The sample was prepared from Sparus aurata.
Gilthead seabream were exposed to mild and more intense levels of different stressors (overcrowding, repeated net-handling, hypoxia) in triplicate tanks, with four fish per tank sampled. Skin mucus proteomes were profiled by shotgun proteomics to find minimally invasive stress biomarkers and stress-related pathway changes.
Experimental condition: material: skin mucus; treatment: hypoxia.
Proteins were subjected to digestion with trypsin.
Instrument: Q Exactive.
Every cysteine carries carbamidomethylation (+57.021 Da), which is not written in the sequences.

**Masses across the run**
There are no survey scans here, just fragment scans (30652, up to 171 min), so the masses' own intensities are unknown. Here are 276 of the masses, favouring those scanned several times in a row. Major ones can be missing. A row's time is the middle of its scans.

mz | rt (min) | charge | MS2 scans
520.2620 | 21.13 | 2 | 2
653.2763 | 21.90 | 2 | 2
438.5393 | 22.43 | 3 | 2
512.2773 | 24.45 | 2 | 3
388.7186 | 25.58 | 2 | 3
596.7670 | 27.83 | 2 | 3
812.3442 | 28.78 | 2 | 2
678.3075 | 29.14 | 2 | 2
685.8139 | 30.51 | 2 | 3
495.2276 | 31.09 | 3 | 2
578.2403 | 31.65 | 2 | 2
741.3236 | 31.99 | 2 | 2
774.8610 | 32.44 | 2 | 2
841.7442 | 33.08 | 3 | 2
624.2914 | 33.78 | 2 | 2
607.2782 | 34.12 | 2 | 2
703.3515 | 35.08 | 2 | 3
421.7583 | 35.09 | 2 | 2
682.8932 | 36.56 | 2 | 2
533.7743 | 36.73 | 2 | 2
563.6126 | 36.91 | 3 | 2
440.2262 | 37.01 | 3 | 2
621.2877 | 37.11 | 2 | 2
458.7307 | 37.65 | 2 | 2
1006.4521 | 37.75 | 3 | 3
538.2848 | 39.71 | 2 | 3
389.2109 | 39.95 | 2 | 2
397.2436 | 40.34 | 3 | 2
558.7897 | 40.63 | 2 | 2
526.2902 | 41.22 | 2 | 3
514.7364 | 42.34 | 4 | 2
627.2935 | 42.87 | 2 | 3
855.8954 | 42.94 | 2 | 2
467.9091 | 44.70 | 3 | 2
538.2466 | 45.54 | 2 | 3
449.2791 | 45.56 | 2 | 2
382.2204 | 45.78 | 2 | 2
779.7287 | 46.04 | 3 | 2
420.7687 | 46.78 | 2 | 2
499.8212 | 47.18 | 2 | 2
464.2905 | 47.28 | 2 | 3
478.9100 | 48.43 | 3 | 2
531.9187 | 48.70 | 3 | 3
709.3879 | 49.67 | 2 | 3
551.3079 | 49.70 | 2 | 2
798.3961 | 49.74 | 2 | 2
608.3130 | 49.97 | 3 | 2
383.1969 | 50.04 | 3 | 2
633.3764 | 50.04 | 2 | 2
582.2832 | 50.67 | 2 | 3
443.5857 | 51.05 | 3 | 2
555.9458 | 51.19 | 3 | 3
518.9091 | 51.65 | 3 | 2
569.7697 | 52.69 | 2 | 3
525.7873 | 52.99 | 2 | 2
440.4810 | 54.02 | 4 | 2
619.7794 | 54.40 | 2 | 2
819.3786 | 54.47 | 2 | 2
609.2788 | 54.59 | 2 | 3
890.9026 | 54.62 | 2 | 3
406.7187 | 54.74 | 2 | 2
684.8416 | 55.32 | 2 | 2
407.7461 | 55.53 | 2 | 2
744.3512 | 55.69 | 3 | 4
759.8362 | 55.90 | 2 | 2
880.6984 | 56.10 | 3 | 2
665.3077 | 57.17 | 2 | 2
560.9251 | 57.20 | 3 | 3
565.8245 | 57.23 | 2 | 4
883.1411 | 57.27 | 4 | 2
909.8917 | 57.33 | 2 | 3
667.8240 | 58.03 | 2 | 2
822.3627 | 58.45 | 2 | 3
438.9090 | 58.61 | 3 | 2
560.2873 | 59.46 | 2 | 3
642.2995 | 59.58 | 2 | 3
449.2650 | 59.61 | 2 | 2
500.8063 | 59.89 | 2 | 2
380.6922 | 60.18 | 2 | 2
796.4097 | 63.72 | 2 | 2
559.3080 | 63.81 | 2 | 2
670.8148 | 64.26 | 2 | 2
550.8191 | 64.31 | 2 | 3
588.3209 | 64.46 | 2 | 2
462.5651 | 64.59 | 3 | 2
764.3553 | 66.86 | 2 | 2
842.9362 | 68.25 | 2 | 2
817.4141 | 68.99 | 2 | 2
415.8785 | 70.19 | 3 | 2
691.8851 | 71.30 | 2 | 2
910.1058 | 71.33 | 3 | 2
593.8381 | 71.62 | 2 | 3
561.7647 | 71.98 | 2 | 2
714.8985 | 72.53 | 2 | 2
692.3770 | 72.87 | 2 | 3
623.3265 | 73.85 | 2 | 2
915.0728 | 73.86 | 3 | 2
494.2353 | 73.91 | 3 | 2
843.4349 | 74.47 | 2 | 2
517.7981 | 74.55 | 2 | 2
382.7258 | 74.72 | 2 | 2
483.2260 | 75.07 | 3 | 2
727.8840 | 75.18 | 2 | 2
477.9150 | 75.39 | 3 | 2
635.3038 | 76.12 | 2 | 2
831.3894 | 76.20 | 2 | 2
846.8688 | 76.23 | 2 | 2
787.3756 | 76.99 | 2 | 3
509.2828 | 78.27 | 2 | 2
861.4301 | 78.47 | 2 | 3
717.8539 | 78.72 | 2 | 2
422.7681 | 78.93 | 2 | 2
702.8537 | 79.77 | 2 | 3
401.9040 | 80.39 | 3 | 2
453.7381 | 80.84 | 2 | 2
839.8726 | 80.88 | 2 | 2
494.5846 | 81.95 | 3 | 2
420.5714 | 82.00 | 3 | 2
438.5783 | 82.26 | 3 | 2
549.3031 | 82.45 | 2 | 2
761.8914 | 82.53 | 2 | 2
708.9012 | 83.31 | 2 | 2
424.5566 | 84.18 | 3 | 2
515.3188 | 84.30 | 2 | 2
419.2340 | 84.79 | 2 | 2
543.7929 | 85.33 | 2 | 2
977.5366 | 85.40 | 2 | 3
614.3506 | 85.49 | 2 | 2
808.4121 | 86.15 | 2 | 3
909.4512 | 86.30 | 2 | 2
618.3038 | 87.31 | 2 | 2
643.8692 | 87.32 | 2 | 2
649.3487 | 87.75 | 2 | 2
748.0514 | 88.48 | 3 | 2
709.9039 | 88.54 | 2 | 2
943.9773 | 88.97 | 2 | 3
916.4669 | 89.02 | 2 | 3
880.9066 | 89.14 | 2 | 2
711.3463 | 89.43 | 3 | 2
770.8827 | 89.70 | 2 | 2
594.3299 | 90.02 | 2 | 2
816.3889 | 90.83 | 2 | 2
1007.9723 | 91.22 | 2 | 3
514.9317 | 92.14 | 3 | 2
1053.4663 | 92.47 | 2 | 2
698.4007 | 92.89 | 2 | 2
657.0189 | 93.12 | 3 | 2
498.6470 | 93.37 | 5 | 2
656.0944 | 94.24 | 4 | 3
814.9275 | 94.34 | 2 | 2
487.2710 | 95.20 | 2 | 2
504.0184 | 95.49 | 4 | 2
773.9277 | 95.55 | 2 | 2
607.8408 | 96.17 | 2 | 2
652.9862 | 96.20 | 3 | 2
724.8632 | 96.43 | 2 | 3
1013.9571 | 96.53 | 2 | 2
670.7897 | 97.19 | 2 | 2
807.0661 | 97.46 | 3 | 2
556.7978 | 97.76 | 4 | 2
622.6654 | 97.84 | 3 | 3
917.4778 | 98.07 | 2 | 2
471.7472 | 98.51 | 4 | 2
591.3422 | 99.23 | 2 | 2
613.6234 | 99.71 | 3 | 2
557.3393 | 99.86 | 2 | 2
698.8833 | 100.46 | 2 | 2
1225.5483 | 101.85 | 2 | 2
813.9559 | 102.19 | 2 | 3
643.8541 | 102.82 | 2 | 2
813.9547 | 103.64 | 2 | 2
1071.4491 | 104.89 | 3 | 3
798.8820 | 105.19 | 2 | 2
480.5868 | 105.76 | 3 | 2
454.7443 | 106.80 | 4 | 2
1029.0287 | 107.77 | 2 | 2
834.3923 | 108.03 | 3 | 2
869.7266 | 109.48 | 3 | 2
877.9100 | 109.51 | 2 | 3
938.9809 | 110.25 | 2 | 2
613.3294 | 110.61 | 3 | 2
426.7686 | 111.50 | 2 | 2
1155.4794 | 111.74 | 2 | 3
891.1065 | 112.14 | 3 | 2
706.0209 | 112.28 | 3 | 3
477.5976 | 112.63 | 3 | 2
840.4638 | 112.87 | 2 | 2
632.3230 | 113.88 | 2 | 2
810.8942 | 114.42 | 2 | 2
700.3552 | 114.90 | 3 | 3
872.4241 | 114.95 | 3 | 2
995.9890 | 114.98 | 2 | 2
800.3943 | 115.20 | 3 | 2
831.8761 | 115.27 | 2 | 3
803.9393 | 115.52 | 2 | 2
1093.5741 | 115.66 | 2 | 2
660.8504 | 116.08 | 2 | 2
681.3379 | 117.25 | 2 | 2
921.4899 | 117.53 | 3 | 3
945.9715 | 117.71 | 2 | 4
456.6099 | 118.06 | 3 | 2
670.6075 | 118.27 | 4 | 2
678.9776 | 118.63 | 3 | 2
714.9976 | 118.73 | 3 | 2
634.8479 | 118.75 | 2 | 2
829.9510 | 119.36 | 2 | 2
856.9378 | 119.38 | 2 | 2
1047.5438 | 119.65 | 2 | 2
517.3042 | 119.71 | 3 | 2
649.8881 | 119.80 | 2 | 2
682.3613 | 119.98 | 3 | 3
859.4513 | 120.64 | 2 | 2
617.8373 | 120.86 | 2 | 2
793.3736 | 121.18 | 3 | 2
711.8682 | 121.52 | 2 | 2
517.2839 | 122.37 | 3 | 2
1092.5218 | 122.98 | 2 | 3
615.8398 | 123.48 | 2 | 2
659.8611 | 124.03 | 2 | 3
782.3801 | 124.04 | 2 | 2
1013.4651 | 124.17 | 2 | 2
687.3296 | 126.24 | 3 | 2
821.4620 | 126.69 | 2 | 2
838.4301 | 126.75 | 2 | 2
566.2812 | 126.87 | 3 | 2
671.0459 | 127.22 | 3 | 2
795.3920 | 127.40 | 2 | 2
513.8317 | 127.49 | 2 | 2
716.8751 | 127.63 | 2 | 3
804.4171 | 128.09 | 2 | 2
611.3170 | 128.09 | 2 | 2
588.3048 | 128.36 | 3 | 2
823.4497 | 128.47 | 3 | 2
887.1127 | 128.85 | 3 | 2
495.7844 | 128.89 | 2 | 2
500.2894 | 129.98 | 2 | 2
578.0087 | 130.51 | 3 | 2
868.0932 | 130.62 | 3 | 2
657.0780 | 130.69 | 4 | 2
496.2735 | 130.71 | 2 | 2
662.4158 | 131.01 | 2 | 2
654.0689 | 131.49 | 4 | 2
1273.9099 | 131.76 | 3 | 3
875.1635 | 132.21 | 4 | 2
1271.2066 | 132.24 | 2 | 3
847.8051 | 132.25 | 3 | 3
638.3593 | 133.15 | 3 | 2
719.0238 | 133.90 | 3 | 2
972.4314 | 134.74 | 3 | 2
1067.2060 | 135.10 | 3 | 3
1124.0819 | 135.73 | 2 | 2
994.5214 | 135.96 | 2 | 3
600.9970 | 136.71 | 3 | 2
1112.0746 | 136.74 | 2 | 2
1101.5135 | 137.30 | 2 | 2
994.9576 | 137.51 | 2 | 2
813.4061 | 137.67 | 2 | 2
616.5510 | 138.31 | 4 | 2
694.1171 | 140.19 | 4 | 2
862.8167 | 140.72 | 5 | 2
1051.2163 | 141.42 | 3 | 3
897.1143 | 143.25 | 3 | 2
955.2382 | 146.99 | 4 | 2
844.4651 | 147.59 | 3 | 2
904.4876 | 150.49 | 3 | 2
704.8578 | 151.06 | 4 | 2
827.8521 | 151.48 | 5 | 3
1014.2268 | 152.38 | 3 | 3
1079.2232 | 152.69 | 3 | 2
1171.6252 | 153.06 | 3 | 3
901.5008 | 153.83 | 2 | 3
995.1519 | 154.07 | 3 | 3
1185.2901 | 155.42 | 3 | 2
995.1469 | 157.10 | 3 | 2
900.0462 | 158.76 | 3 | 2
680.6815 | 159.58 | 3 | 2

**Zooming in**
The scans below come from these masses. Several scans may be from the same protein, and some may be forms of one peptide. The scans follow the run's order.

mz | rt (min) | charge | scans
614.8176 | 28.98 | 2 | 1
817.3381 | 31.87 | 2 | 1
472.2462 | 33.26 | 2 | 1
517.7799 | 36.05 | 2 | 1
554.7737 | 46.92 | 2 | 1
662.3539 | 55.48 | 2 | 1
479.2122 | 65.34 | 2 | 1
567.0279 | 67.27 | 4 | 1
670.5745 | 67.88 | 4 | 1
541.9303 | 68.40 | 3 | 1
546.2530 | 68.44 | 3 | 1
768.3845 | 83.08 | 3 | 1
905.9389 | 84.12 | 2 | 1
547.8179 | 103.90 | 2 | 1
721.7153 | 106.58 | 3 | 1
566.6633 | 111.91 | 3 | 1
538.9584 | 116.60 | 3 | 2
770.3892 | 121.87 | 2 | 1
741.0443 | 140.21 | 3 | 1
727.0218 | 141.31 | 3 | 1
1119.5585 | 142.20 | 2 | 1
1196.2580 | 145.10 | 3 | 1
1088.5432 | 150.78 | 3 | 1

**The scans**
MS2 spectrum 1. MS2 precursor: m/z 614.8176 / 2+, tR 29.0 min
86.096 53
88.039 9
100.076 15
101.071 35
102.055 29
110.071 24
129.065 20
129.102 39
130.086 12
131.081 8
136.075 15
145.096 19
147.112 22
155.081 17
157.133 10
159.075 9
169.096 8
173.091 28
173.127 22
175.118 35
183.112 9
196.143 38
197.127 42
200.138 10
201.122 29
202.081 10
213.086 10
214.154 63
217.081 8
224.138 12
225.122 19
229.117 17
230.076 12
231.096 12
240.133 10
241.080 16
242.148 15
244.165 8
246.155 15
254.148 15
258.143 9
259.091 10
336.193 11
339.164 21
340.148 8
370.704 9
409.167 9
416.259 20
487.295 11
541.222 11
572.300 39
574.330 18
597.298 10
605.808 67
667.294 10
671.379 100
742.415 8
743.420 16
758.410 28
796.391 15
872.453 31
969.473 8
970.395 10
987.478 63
Sequence: QIDNSPSAGIAR
Probability: 99%
Assigned peaks: 175.118 y1, 246.155 y2, 416.259 y4, 487.295 y5, 574.330 y6, 671.379 y7, 336.193 y7 2+, 758.410 y8, 872.453 y9, 987.478 y10, 242.148 b2, 370.704 y8-H2O 2+, 969.473 y10-H2O, 224.138 b2-H2O, 225.122 b2-NH3, 339.164 b3-H2O, 340.148 b3-NH3, 541.222 b5-NH3, 101.071 a1, 214.154 a2, 605.808 prec-H2O 2+, 129.065 internal-AG, 131.081 internal-SA-CO, 159.075 internal-SA, 201.122 internal-ID-CO, 202.081 internal-NS, 229.117 internal-ID, 230.076 internal-DN, 86.096 Imm-L/I, 88.039 Imm-D

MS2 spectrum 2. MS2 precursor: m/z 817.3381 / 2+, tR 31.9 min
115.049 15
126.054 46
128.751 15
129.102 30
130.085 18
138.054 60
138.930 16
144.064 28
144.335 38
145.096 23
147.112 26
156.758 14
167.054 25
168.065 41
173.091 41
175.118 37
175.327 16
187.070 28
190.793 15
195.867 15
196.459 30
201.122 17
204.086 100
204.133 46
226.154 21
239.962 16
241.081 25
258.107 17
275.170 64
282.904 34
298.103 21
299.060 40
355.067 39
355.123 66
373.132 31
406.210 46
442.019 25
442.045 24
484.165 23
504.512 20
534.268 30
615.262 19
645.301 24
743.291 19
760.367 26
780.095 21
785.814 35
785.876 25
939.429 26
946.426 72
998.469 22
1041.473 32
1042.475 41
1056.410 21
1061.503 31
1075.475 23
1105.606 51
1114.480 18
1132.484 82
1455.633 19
Sequence: EDQEGEEGPEGAMAGK
Probability: 98%
Assigned peaks: 147.112 y1, 204.133 y2, 275.170 y3, 406.210 y4, 534.268 y6, 760.367 y8, 946.426 y10, 1075.475 y11, 1132.484 y12, 373.132 b3, 129.102 y1-H2O, 130.085 y1-NH3, 645.301 y7-H2O, 1114.480 y12-H2O, 355.123 b3-H2O, 484.165 b4-H2O, 258.107 internal-EGA

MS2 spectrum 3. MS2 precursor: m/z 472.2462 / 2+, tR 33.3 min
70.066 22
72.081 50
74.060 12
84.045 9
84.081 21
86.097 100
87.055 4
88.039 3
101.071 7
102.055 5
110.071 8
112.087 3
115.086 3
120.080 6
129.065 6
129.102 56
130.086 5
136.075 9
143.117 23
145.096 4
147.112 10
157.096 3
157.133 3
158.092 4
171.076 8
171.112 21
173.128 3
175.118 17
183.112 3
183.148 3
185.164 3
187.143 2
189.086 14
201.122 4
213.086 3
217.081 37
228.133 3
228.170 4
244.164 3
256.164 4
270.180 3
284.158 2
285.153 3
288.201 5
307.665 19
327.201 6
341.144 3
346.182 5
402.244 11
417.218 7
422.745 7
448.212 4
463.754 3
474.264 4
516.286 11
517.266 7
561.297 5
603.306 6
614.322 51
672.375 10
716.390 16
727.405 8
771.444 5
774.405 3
Sequence: TDLPDQVR
Probability: 99%
Assigned peaks: 175.118 y1, 402.244 y3, 517.266 y4, 614.322 y5, 307.665 y5 2+, 727.405 y6, 217.081 b2, 158.092 y1-NH3, 74.060 a1, 189.086 a2, 213.086 internal-PD, 228.133 internal-QV, 341.144 internal-PDQ, 70.066 Imm-P, 72.081 Imm-V, 84.045 Imm-Q-NH3, 86.097 Imm-L/I, 88.039 Imm-D, 101.071 Imm-Q, 112.087 Imm-R-NH3

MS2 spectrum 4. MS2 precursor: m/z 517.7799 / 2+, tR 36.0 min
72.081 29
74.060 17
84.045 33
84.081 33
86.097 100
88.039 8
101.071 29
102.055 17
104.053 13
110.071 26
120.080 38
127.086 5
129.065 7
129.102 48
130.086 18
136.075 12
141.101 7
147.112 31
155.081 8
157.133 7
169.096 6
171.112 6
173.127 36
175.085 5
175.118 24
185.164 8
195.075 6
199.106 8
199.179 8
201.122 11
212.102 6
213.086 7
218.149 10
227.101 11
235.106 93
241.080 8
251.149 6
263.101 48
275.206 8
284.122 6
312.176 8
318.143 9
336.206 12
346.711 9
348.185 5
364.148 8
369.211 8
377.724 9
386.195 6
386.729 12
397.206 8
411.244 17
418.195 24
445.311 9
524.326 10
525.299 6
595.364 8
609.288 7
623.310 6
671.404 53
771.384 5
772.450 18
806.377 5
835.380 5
Sequence: DFTPEGLKK
Probability: 99%
Assigned peaks: 147.112 y1, 275.206 y2, 445.311 y4, 671.404 y6, 336.206 y6 2+, 772.450 y7, 386.729 y7 2+, 263.101 b2, 364.148 b3, 129.102 y1-H2O, 130.086 y1-NH3, 377.724 y7-H2O 2+, 88.039 a1, 235.106 a2, 171.112 internal-GL, 199.106 internal-TP, 227.101 internal-PE, 284.122 internal-PEG, 397.206 internal-PEGL, 525.299 internal-PEGLK, 74.060 Imm-T, 84.045 Imm-E-H2O, 84.081 Imm-K-NH3, 86.097 Imm-L/I, 102.055 Imm-E, 120.080 Imm-F

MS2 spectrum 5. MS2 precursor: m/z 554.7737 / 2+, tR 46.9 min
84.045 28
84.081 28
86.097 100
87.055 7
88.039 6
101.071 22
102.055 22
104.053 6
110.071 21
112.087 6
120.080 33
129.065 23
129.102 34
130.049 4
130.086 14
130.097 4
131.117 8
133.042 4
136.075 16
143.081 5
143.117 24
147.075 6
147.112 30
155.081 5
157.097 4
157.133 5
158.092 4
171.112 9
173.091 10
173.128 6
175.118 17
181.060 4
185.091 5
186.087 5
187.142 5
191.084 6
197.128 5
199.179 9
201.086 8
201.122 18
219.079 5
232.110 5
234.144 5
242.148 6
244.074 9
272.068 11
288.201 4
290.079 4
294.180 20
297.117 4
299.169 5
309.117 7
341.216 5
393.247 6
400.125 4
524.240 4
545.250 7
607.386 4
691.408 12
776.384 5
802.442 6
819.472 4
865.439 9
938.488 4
Sequence: ECQGQLVFK
Probability: 99%
Assigned peaks: 147.112 y1, 294.180 y2, 393.247 y3, 691.408 y6, 819.472 y7, 290.079 b2, 129.102 y1-H2O, 130.086 y1-NH3, 802.442 y7-NH3, 272.068 b2-H2O, 400.125 b3-H2O, 102.055 a1, 299.169 internal-GQL, 341.216 internal-QLV, 84.045 Imm-E-H2O, 84.081 Imm-K-NH3, 86.097 Imm-L/I, 101.071 Imm-Q, 120.080 Imm-F, 133.042 Imm-C(cam)

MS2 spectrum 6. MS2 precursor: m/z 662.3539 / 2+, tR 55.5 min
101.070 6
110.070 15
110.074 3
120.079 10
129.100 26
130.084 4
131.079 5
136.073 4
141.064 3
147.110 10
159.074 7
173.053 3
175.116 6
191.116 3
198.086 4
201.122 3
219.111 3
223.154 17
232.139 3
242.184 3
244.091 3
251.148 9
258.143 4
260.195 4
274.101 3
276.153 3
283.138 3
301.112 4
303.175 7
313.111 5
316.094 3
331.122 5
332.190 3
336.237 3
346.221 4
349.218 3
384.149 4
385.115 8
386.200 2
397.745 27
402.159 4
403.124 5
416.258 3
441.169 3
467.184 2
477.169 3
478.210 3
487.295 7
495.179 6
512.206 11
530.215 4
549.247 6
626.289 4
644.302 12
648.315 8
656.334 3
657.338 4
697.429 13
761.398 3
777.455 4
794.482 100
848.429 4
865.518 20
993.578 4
Sequence: GTGDQAPPIAIAGR
Probability: 99%
Assigned peaks: 175.116 y1, 232.139 y2, 303.175 y3, 416.258 y4, 487.295 y5, 697.429 y7, 349.218 y7 2+, 794.482 y8, 397.745 y8 2+, 865.518 y9, 993.578 y10, 159.074 b2, 331.122 b4, 530.215 b6, 777.455 y8-NH3, 141.064 b2-H2O, 198.086 b3-H2O, 313.111 b4-H2O, 441.169 b5-H2O, 512.206 b6-H2O, 131.079 a2, 173.053 internal-GD, 244.091 internal-DQ, 274.101 internal-TGD, 301.112 internal-GDQ, 402.159 internal-TGDQ, 101.070 Imm-Q

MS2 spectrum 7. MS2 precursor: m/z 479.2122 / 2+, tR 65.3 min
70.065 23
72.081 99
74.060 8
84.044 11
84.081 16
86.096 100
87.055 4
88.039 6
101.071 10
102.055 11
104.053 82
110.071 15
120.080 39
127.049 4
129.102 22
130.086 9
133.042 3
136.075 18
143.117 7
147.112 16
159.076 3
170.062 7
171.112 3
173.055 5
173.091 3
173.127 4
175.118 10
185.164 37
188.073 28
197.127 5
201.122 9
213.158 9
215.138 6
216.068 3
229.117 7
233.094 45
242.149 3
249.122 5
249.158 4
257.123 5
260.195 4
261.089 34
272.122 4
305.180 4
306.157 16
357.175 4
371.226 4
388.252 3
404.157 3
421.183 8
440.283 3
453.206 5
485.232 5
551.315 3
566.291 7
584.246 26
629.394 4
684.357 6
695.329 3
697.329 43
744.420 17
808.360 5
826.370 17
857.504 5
Sequence: MELYDRM
Probability: 99%
Assigned peaks: 306.157 y2, 421.183 y3, 584.246 y4, 697.329 y5, 826.370 y6, 261.089 b2, 808.360 b6, 404.157 y3-NH3, 233.094 a2, 84.044 Imm-E-H2O, 86.096 Imm-L/I, 88.039 Imm-D, 102.055 Imm-E, 104.053 Imm-M, 136.075 Imm-Y

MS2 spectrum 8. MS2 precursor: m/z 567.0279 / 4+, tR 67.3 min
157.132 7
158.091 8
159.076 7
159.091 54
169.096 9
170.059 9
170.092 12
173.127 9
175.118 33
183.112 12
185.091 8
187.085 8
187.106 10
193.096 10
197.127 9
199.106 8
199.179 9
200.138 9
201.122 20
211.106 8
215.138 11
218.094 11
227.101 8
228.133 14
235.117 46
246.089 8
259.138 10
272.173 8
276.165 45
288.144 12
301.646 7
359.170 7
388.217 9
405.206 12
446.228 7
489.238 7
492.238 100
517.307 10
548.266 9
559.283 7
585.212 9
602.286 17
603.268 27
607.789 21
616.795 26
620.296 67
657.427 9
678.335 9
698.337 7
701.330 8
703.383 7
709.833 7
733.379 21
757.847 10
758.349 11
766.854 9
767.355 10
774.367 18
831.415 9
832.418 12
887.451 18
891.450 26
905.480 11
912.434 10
Sequence: HPALTKPENEDWNLQSETR
Probability: 99%
Assigned peaks: 175.118 y1, 276.165 y2, 405.206 y3, 492.238 y4, 620.296 y5, 733.379 y6, 235.117 b2, 559.283 b10 2+, 616.795 b11 2+, 709.833 b12 2+, 766.854 b13 2+, 158.091 y1-NH3, 259.138 y2-NH3, 602.286 y5-H2O, 603.268 y5-NH3, 301.646 y5-H2O 2+, 288.144 b3-H2O, 607.789 b11-H2O 2+, 757.847 b13-H2O 2+, 758.349 b13-NH3 2+, 169.096 internal-PA, 197.127 internal-LT-H2O, 199.106 internal-PE-CO, 200.138 internal-NL-CO, 215.138 internal-LT, 227.101 internal-PE, 228.133 internal-NL, 585.212 internal-PENED, 159.091 Imm-W, 767.355 b13 2+ M+1

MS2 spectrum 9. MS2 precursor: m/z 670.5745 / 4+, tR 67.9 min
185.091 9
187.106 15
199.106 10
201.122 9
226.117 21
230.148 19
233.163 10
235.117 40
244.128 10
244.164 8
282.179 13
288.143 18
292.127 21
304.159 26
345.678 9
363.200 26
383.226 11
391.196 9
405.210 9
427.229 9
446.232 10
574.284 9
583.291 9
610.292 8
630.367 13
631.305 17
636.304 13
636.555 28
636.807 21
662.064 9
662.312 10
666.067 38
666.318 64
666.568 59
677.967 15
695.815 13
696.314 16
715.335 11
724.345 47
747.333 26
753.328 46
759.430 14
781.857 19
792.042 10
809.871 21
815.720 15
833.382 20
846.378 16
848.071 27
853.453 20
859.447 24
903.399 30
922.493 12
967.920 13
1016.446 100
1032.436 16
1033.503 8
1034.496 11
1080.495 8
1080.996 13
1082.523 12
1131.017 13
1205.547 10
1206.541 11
Sequence: HPALTKPENEDWNLQSETREER
Probability: 99%
Assigned peaks: 304.159 y2, 345.678 y5 2+, 574.284 y9 2+, 631.305 y10 2+, 724.345 y11 2+, 781.857 y12 2+, 846.378 y13 2+, 903.399 y14 2+, 967.920 y15 2+, 1016.446 y16 2+, 677.967 y16 3+, 1080.495 y17 2+, 1131.017 y18 2+, 792.042 y19 3+, 815.720 y20 3+, 848.071 y21 3+, 636.304 y21 4+, 235.117 b2, 715.335 y11-H2O 2+, 288.143 b3-H2O, 630.367 b6-H2O, 666.067 prec-H2O 4+, 666.318 prec-NH3 4+, 230.148 internal-TK, 282.179 internal-PAL, 383.226 internal-PALT, 636.555 y21 4+ M+1, 636.807 y21 4+ M+2, 666.568 prec-NH3 4+ M+1, 1080.996 y17 2+ M+1

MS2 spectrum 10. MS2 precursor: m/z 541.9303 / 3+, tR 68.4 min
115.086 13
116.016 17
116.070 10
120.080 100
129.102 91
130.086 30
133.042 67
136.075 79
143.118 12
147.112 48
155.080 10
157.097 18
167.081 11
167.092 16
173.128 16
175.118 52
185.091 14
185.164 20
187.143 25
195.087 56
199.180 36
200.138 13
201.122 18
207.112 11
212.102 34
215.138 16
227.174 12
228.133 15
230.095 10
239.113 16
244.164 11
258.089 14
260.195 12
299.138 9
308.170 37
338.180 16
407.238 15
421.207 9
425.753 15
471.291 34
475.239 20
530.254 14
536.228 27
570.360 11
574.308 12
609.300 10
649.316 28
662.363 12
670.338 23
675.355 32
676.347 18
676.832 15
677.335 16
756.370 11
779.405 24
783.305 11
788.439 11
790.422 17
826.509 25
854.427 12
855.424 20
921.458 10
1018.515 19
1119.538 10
Sequence: HTTEHPMQCILTR
Probability: 90%
Assigned peaks: 175.118 y1, 662.363 y5, 790.422 y6, 921.458 y7, 1018.515 y8, 239.113 b2, 133.042 Imm-C(cam)
Another precursor seems to contribute: GHLVPSDEITVHYR, 3+, precursor 541.62. Ions: 195.087 b2, 308.170 b3, 338.180 y2, 407.238 b4, 475.239 y3, 574.308 y4, 675.355 y5, 788.439 y6, 1119.538 y9

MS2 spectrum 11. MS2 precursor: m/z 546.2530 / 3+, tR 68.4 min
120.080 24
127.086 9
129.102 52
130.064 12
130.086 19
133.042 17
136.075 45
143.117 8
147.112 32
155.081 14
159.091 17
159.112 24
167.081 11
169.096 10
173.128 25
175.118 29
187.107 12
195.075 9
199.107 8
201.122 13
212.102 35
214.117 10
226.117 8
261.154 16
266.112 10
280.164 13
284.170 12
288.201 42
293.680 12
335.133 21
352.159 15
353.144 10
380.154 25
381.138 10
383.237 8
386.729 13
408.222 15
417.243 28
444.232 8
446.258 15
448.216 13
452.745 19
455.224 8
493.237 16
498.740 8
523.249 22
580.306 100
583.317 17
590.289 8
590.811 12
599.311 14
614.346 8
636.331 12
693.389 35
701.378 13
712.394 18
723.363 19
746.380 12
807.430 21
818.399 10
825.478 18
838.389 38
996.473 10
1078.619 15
Sequence: NPENWSYYHGLEK
Probability: 99%
Assigned peaks: 147.112 y1, 446.258 y4, 583.317 y5, 746.380 y6, 455.224 y7 2+, 996.473 y8, 498.740 y8 2+, 212.102 b2, 129.102 y1-H2O, 130.086 y1-NH3, 195.075 b2-NH3, 136.075 Imm-Y, 159.091 Imm-W

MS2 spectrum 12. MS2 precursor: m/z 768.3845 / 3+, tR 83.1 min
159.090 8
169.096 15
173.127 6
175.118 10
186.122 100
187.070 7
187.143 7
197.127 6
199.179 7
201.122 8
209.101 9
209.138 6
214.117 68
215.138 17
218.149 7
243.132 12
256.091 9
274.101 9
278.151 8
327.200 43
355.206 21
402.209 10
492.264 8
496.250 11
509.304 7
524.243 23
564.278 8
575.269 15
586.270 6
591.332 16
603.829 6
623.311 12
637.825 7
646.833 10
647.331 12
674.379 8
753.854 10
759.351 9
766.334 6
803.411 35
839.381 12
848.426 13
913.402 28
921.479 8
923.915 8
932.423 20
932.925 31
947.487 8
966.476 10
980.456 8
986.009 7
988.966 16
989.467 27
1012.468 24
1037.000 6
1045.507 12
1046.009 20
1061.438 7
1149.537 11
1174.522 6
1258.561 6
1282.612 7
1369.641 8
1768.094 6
Sequence: NVIIWGNHSSTQYPDVHHAK
Probability: 99%
Assigned peaks: 218.149 y2, 355.206 y3, 492.264 y4, 591.332 y5, 803.411 y7, 402.209 y7 2+, 966.476 y8, 1282.612 y11, 1369.641 y12, 753.854 y13 2+, 839.381 y15 2+, 932.423 y16 2+, 988.966 y17 2+, 1045.507 y18 2+, 214.117 b2, 327.200 b3, 201.122 y2-NH3, 923.915 y16-NH3 2+, 980.456 y17-NH3 2+, 1037.000 y18-NH3 2+, 186.122 a2, 209.101 internal-HA, 586.270 internal-PDVHH, 159.090 Imm-W, 932.925 y16 2+ M+1, 989.467 y17 2+ M+1, 1046.009 y18 2+ M+1
Another precursor seems to contribute: DASLHVFSDASGAMK, 2+, precursor 768.36. Ions: 187.070 b2, 274.101 b3, 278.151 y2, 524.243 b5, 564.278 y6, 623.311 b6, 766.334 y8, 913.402 y9, 1012.468 y10, 1258.561 b13

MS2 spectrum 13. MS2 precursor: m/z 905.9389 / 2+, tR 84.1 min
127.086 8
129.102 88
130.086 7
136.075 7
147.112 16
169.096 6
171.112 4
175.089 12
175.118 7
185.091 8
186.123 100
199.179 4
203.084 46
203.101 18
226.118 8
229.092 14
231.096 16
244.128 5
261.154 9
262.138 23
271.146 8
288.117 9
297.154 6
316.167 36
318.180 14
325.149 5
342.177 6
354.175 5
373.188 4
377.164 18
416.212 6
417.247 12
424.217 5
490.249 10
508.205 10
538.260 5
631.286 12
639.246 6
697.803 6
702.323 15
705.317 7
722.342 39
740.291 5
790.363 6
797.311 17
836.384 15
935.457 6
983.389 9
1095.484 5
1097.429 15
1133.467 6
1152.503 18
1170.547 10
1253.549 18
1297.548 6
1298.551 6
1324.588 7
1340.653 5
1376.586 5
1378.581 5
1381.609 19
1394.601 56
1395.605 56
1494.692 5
Sequence: AMLLGATGCVNPSNYNK isolated at M+1
Probability: 90%
Assigned peaks: 147.112 y1, 261.154 y2, 424.217 y3, 538.260 y4, 722.342 y6, 836.384 y7, 935.457 y8, 1095.484 y9, 1152.503 y10, 1253.549 y11, 1324.588 y12, 1381.609 y13, 1494.692 y14, 203.084 b2, 316.167 b3, 129.102 y1-H2O, 130.086 y1-NH3, 244.128 y2-NH3, 705.317 y6-NH3, 175.089 a2, 136.075 Imm-Y
Another precursor seems to contribute: TEGKPSINWGTMMDDK, 2+, precursor 905.41. Ions: 231.096 b2, 262.138 y2, 288.117 b3, 377.164 y3, 416.212 b4, 508.205 y4, 639.246 y5, 740.291 y6, 797.311 y7, 983.389 y8, 1097.429 y9, 1297.548 y11, 1394.601 y12

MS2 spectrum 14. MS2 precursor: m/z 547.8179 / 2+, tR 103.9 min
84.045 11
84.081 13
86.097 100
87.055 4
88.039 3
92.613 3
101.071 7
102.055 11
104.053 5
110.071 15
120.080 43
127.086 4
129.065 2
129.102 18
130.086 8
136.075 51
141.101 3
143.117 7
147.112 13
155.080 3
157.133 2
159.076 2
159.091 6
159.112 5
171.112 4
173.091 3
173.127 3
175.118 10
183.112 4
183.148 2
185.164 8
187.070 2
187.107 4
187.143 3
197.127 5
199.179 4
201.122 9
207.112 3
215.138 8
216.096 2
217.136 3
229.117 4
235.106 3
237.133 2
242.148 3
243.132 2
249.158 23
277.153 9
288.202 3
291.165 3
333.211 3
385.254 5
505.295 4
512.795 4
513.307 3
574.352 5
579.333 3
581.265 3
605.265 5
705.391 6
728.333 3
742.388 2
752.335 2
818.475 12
Sequence: YLLMLQSVK
Probability: 99%
Assigned peaks: 147.112 y1, 333.211 y3, 574.352 y5, 705.391 y6, 818.475 y7, 277.153 b2, 129.102 y1-H2O, 130.086 y1-NH3, 249.158 a2, 159.112 internal-SV-CO, 187.107 internal-SV, 216.096 internal-QS, 242.148 internal-LQ, 84.045 Imm-Q-NH3, 84.081 Imm-K-NH3, 86.097 Imm-L/I, 101.071 Imm-Q, 104.053 Imm-M, 136.075 Imm-Y

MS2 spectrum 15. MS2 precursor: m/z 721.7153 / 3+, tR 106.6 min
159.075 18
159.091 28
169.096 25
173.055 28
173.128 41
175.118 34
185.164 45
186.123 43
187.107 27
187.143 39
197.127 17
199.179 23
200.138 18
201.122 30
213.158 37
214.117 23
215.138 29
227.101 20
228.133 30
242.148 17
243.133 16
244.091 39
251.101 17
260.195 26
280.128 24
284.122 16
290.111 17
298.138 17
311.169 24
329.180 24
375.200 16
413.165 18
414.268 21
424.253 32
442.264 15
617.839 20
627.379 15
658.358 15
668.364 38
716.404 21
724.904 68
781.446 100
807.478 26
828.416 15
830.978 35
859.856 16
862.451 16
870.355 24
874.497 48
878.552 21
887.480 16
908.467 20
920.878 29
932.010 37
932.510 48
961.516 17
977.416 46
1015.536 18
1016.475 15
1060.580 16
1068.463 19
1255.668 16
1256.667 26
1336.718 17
Sequence: GDQDSVLLTGLRPGTEYTIK
Probability: 99%
Assigned peaks: 260.195 y2, 908.467 y8, 617.839 y11 2+, 668.364 y12 2+, 724.904 y13 2+, 781.446 y14 2+, 830.978 y15 2+, 874.497 y16 2+, 932.010 y17 2+, 173.055 b2, 1255.668 b12, 932.510 y17 2+ M+1

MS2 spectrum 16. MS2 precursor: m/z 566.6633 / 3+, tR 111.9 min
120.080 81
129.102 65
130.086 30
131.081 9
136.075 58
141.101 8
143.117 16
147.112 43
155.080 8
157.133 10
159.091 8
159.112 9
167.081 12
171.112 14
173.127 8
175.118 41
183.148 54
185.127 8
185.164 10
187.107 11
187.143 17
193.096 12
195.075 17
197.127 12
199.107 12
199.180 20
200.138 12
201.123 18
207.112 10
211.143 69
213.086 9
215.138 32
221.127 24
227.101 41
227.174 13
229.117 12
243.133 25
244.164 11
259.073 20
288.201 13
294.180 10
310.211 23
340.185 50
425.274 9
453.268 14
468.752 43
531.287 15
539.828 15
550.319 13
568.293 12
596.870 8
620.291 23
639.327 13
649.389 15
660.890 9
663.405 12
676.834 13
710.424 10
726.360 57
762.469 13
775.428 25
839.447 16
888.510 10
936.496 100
Sequence: LPEIPLVPLSAQQHR
Probability: 99%
Assigned peaks: 175.118 y1, 568.293 y4, 639.327 y5, 726.360 y6, 839.447 y7, 936.496 y8, 468.752 y8 2+, 211.143 b2, 340.185 b3, 453.268 b4, 550.319 b5, 663.405 b6, 762.469 b7, 183.148 a2, 425.274 a4, 310.211 internal-PLV, 649.389 internal-PEIPLV

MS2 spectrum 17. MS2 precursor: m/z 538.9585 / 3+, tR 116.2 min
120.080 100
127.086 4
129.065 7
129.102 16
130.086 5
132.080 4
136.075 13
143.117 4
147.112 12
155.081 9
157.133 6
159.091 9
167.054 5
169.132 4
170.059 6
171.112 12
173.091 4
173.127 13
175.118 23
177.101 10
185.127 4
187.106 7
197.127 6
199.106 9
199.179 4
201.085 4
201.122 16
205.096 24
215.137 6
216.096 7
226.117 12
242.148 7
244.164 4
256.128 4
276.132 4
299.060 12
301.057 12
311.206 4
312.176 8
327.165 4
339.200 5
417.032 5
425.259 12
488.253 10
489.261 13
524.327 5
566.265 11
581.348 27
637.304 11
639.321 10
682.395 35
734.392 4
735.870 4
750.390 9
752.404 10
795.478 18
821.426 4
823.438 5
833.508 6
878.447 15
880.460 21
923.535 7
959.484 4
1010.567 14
Sequence: FGAESLSQLTGVLHR
Probability: 99%
Assigned peaks: 175.118 y1, 312.176 y2, 425.259 y3, 524.327 y4, 581.348 y5, 682.395 y6, 795.478 y7, 923.535 y8, 1010.567 y9, 734.392 y14 2+, 205.096 b2, 276.132 b3, 177.101 a2, 129.065 internal-GA, 173.091 internal-AE-CO, 173.127 internal-SL-CO, 197.127 internal-LT-H2O, 201.085 internal-AE, 201.122 internal-SL, 215.137 internal-LT, 216.096 internal-SQ, 242.148 internal-QL, 120.080 Imm-F

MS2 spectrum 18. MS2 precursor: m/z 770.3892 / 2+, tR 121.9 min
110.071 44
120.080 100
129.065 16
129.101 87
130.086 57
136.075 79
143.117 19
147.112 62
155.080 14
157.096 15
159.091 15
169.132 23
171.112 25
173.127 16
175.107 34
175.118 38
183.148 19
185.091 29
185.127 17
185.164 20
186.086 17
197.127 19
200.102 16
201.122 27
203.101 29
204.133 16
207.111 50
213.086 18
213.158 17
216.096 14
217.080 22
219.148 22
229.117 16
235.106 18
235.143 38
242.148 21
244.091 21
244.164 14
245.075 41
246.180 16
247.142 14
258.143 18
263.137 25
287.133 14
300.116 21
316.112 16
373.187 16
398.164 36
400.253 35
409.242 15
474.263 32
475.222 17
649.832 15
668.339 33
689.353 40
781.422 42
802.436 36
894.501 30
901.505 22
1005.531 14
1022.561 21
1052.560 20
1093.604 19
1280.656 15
Sequence: TTDEAQIIMQYVK
Probability: 99%
Assigned peaks: 147.112 y1, 246.180 y2, 409.242 y3, 668.339 y5, 781.422 y6, 894.501 y7, 1022.561 y8, 1093.604 y9, 203.101 b2, 129.101 y1-H2O, 130.086 y1-NH3, 1005.531 y8-NH3, 185.091 b2-H2O, 300.116 b3-H2O, 175.107 a2, 316.112 internal-DEA, 373.187 internal-IMQ, 136.075 Imm-Y

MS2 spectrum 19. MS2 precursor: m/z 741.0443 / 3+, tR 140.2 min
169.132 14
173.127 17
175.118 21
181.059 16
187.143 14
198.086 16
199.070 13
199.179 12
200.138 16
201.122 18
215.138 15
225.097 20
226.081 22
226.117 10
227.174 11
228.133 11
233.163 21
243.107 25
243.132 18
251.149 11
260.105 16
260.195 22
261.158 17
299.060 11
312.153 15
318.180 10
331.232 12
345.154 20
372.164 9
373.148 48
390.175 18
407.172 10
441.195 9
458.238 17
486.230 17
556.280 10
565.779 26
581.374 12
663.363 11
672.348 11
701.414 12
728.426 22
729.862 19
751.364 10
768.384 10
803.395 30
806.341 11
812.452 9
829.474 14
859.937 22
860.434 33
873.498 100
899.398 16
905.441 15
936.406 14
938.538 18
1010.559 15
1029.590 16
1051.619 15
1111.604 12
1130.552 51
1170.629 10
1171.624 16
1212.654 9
Sequence: QNFLLFDMTTHPLTNSTIK
Probability: 90%
Assigned peaks: 260.195 y2, 663.363 y6, 873.498 y8, 1010.559 y9, 1111.604 y10, 1212.654 y11, 672.348 y12 2+, 729.862 y13 2+, 803.395 y14 2+, 859.937 y15 2+, 243.107 b2, 390.175 b3, 225.097 b2-H2O, 226.081 b2-NH3, 372.164 b3-H2O, 373.148 b3-NH3, 486.230 b4-NH3, 860.434 y15 2+ M+1

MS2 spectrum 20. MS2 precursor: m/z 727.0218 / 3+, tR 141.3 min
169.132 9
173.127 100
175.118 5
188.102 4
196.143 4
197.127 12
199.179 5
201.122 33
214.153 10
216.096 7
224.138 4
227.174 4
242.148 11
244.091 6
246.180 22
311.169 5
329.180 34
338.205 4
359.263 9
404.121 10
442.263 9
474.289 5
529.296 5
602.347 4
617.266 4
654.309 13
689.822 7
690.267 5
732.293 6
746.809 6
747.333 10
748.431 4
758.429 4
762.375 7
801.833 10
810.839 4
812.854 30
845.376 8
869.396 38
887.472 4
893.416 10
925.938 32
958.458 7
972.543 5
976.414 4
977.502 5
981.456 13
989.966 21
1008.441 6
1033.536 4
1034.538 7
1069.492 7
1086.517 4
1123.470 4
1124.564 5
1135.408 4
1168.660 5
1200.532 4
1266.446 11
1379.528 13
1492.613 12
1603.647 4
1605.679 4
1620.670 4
Sequence: SLQLLMDRVDDMCQDIVK
Probability: 99%
Assigned peaks: 246.180 y2, 359.263 y3, 474.289 y4, 602.347 y5, 762.375 y6, 893.416 y7, 1008.441 y8, 1123.470 y9, 689.822 y11 2+, 747.333 y12 2+, 812.854 y13 2+, 869.396 y14 2+, 925.938 y15 2+, 989.966 y16 2+, 201.122 b2, 329.180 b3, 442.263 b4, 981.456 y16-NH3 2+, 311.169 b3-H2O, 173.127 a2, 199.179 internal-LL-CO, 214.153 internal-LQ-CO, 216.096 internal-QD-CO, 227.174 internal-LL, 242.148 internal-LQ, 244.091 internal-QD, 404.121 internal-CQD

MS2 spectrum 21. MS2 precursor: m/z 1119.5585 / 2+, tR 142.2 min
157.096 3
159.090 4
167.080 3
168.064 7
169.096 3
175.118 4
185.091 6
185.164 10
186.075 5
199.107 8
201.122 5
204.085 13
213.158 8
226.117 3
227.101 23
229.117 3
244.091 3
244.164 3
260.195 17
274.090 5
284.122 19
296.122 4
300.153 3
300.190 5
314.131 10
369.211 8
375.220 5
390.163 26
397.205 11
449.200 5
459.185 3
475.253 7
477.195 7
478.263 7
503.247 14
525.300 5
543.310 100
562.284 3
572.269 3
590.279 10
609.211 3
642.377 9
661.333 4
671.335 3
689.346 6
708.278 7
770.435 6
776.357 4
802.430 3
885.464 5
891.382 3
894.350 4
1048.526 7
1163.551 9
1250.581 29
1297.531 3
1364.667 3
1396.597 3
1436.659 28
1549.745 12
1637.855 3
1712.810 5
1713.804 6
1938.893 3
Sequence: VLSPEYLWSDYDQVPADIK
Probability: 90%
Assigned peaks: 260.195 y2, 375.220 y3, 543.310 y5, 642.377 y6, 770.435 y7, 885.464 y8, 1048.526 y9, 1163.551 y10, 1250.581 y11, 1436.659 y12, 1549.745 y13, 1712.810 y14, 1938.893 y16, 213.158 b2, 300.190 b3, 689.346 b6, 802.430 b7, 525.300 y5-H2O, 671.335 b6-H2O, 185.164 a2, 157.096 internal-SP-CO, 167.080 internal-SP-H2O, 169.096 internal-PA, 185.091 internal-SP, 199.107 internal-PE-CO, 201.122 internal-LS, 227.101 internal-PE, 229.117 internal-DI, 244.091 internal-DQ, 284.122 internal-PAD, 296.122 internal-SPE-H2O, 300.153 internal-ADI, 314.131 internal-SPE, 390.163 internal-PEY, 397.205 internal-PADI, 477.195 internal-SPEY, 503.247 internal-PEYL, 776.357 internal-PEYLWS, 159.090 Imm-W, 1713.804 y14 M+1

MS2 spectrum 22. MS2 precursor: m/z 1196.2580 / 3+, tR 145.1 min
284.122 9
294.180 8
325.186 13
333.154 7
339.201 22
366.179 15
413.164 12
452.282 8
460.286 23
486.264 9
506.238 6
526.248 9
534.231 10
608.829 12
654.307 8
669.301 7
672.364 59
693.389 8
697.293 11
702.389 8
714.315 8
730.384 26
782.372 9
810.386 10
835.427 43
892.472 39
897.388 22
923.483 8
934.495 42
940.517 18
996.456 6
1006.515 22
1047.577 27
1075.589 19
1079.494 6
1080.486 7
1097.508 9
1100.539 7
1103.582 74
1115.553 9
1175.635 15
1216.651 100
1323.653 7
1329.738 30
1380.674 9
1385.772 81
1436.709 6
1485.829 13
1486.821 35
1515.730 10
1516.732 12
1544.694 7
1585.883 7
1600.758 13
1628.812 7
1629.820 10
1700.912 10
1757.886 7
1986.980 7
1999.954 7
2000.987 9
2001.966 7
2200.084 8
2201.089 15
Sequence: FAFANYINSSLEKDPDCQ(deam)GVLPINPSTEALFK
Probability: 70%
Other candidates: FAFANYINSSLEKDPDCQGVLPINPSTEALFK isolated at M+1 15%
A deamidated peptide is hard to tell from a heavier isotope of the unmodified one.
Assigned peaks, taking the likeliest candidate: 294.180 y2, 892.472 y8, 1006.515 y9, 1216.651 y11, 608.829 y11 2+, 1329.738 y12, 1485.829 y14, 1986.980 y18, 1115.553 y20 2+, 1323.653 y24 2+, 1380.674 y25 2+, 366.179 b3, 714.315 b6, 1600.758 b14, 1757.886 y16-NH3, 534.231 b5-NH3, 697.293 b6-NH3, 810.386 b7-NH3, 1097.508 b10-H2O, 325.186 internal-PIN, 333.154 internal-FAN

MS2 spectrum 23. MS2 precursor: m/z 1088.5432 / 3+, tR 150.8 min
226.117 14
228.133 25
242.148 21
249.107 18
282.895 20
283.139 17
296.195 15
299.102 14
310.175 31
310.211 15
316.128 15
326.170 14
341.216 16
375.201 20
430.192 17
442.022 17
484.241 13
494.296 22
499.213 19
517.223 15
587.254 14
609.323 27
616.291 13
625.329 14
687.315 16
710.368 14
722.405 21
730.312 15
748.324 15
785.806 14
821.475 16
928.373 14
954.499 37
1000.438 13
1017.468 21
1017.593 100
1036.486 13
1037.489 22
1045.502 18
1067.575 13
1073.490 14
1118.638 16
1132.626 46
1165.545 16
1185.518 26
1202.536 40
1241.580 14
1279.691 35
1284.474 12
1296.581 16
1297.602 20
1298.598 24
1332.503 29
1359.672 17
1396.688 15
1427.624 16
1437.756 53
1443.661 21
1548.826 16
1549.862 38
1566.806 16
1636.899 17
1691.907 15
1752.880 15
Sequence: TDVNSVTNWNAPLVWEGTFDPVVIDAIYK
Probability: 99%
Assigned peaks: 310.175 y2, 494.296 y4, 609.323 y5, 722.405 y6, 821.475 y7, 1017.593 y9, 1132.626 y10, 1279.691 y11, 1437.756 y13, 1566.806 y14, 1752.880 y15, 430.192 b4, 517.223 b5, 616.291 b6, 1017.468 b9, 1202.536 b11, 499.213 b5-H2O, 1000.438 b9-NH3, 1185.518 b11-NH3, 283.139 internal-NAP, 296.195 internal-PVV, 310.211 internal-PLV, 316.128 internal-WE, 625.329 internal-PLVWE

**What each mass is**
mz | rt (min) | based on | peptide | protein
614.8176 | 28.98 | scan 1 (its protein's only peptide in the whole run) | QIDNSPSAGIAR | SEPTIN9 (rests on one peptide)
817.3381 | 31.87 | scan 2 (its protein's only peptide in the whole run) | EDQEGEEGPEGAMAGK | WAPL (rests on one peptide)
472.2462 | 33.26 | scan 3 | TDLPDQVR | Serine peptidase inhibitor, Kunitz type 1 b (A0A671TUN6)
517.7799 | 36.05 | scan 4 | DFTPEGLKK | EIF3H
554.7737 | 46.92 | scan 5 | ECQGQLVFK | PARP1
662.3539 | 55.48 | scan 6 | GTGDQAPPIAIAGR | Serine peptidase inhibitor, Kunitz type 1 b (A0A671TUN6)
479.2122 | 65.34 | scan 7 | MELYDRM | Bryoporin-like (A0A671XID9)
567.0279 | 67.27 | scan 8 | HPALTKPENEDWNLQSETR | Plastin-3 (A0A671WPF7)
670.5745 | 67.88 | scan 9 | HPALTKPENEDWNLQSETREER | Plastin-3 (A0A671WPF7)
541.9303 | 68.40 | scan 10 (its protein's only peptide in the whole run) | HTTEHPMQCILTR | KCMF1 (rests on one peptide)
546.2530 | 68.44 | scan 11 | NPENWSYYHGLEK | NAA15
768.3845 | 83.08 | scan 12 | NVIIWGNHSSTQYPDVHHAK | MDH1
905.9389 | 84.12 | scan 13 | AMLLGATGCVNPSNYNK isolated at M+1 | Alcohol dehydrogenase 5-like (A0A671YHK2)
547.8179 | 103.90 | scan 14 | YLLMLQSVK | NAA15
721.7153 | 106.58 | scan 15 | GDQDSVLLTGLRPGTEYTIK | FN1
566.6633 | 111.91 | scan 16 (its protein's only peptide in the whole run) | LPEIPLVPLSAQQHR | SPAG1 (rests on one peptide)
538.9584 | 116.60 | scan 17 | FGAESLSQLTGVLHR | a variant or close relative of Globoside alpha-1,3-N-acetylgalactosaminyltransferase 1-like (A0A671YBV5)
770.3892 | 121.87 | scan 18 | TTDEAQIIMQYVK | PARP1
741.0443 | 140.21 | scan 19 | QNFLLFDMTTHPLTNSTIK | Golgi phosphoprotein 3 (A0A671UP43)
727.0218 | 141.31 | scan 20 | SLQLLMDRVDDMCQDIVK | EIF3H
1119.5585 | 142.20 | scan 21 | VLSPEYLWSDYDQVPADIK | Globoside alpha-1,3-N-acetylgalactosaminyltransferase 1-like (A0A671YBV5)
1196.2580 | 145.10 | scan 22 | FAFANYINSSLEKDPDCQ(deam)GVLPINPSTEALFK (uncertain) | Plastin-3 (A0A671WPF7)
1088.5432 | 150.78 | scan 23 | TDVNSVTNWNAPLVWEGTFDPVVIDAIYK | Globoside alpha-1,3-N-acetylgalactosaminyltransferase 1-like (A0A671YBV5)

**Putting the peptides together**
- Scans 3 and 6: 2 peptides of Serine peptidase inhibitor, Kunitz type 1 b (LOC115573527, A0A671TUN6). These scans cover residues 136-149 and 193-200 of its 504 residues.
- Scans 4 and 20: 2 peptides of Eukaryotic translation initiation factor 3 subunit H (EIF3H, A0A671X900). These scans cover residues 171-179 and 232-249 of its 341 residues.
- Scans 5 and 18: 2 peptides of Poly [ADP-ribose] polymerase (PARP1, A0A671XE96). These scans cover residues 294-302 and 807-819 of its 1014 residues.
- Scans 8, 9 and 22: 3 peptides of Plastin-3 (LOC115568982, A0A671WPF7). These scans cover residues 105-136 and 361-382 of its 612 residues.
- Scans 11 and 14: 2 peptides of N-alpha-acetyltransferase 15, NatA auxiliary subunit (NAA15, A0A671YSV6). These scans cover residues 292-304 and 726-734 of its 926 residues.
- Scans 17, 21 and 23: 3 peptides of Globoside alpha-1,3-N-acetylgalactosaminyltransferase 1-like (LOC115580400, A0A671YBV5) or of its close relatives.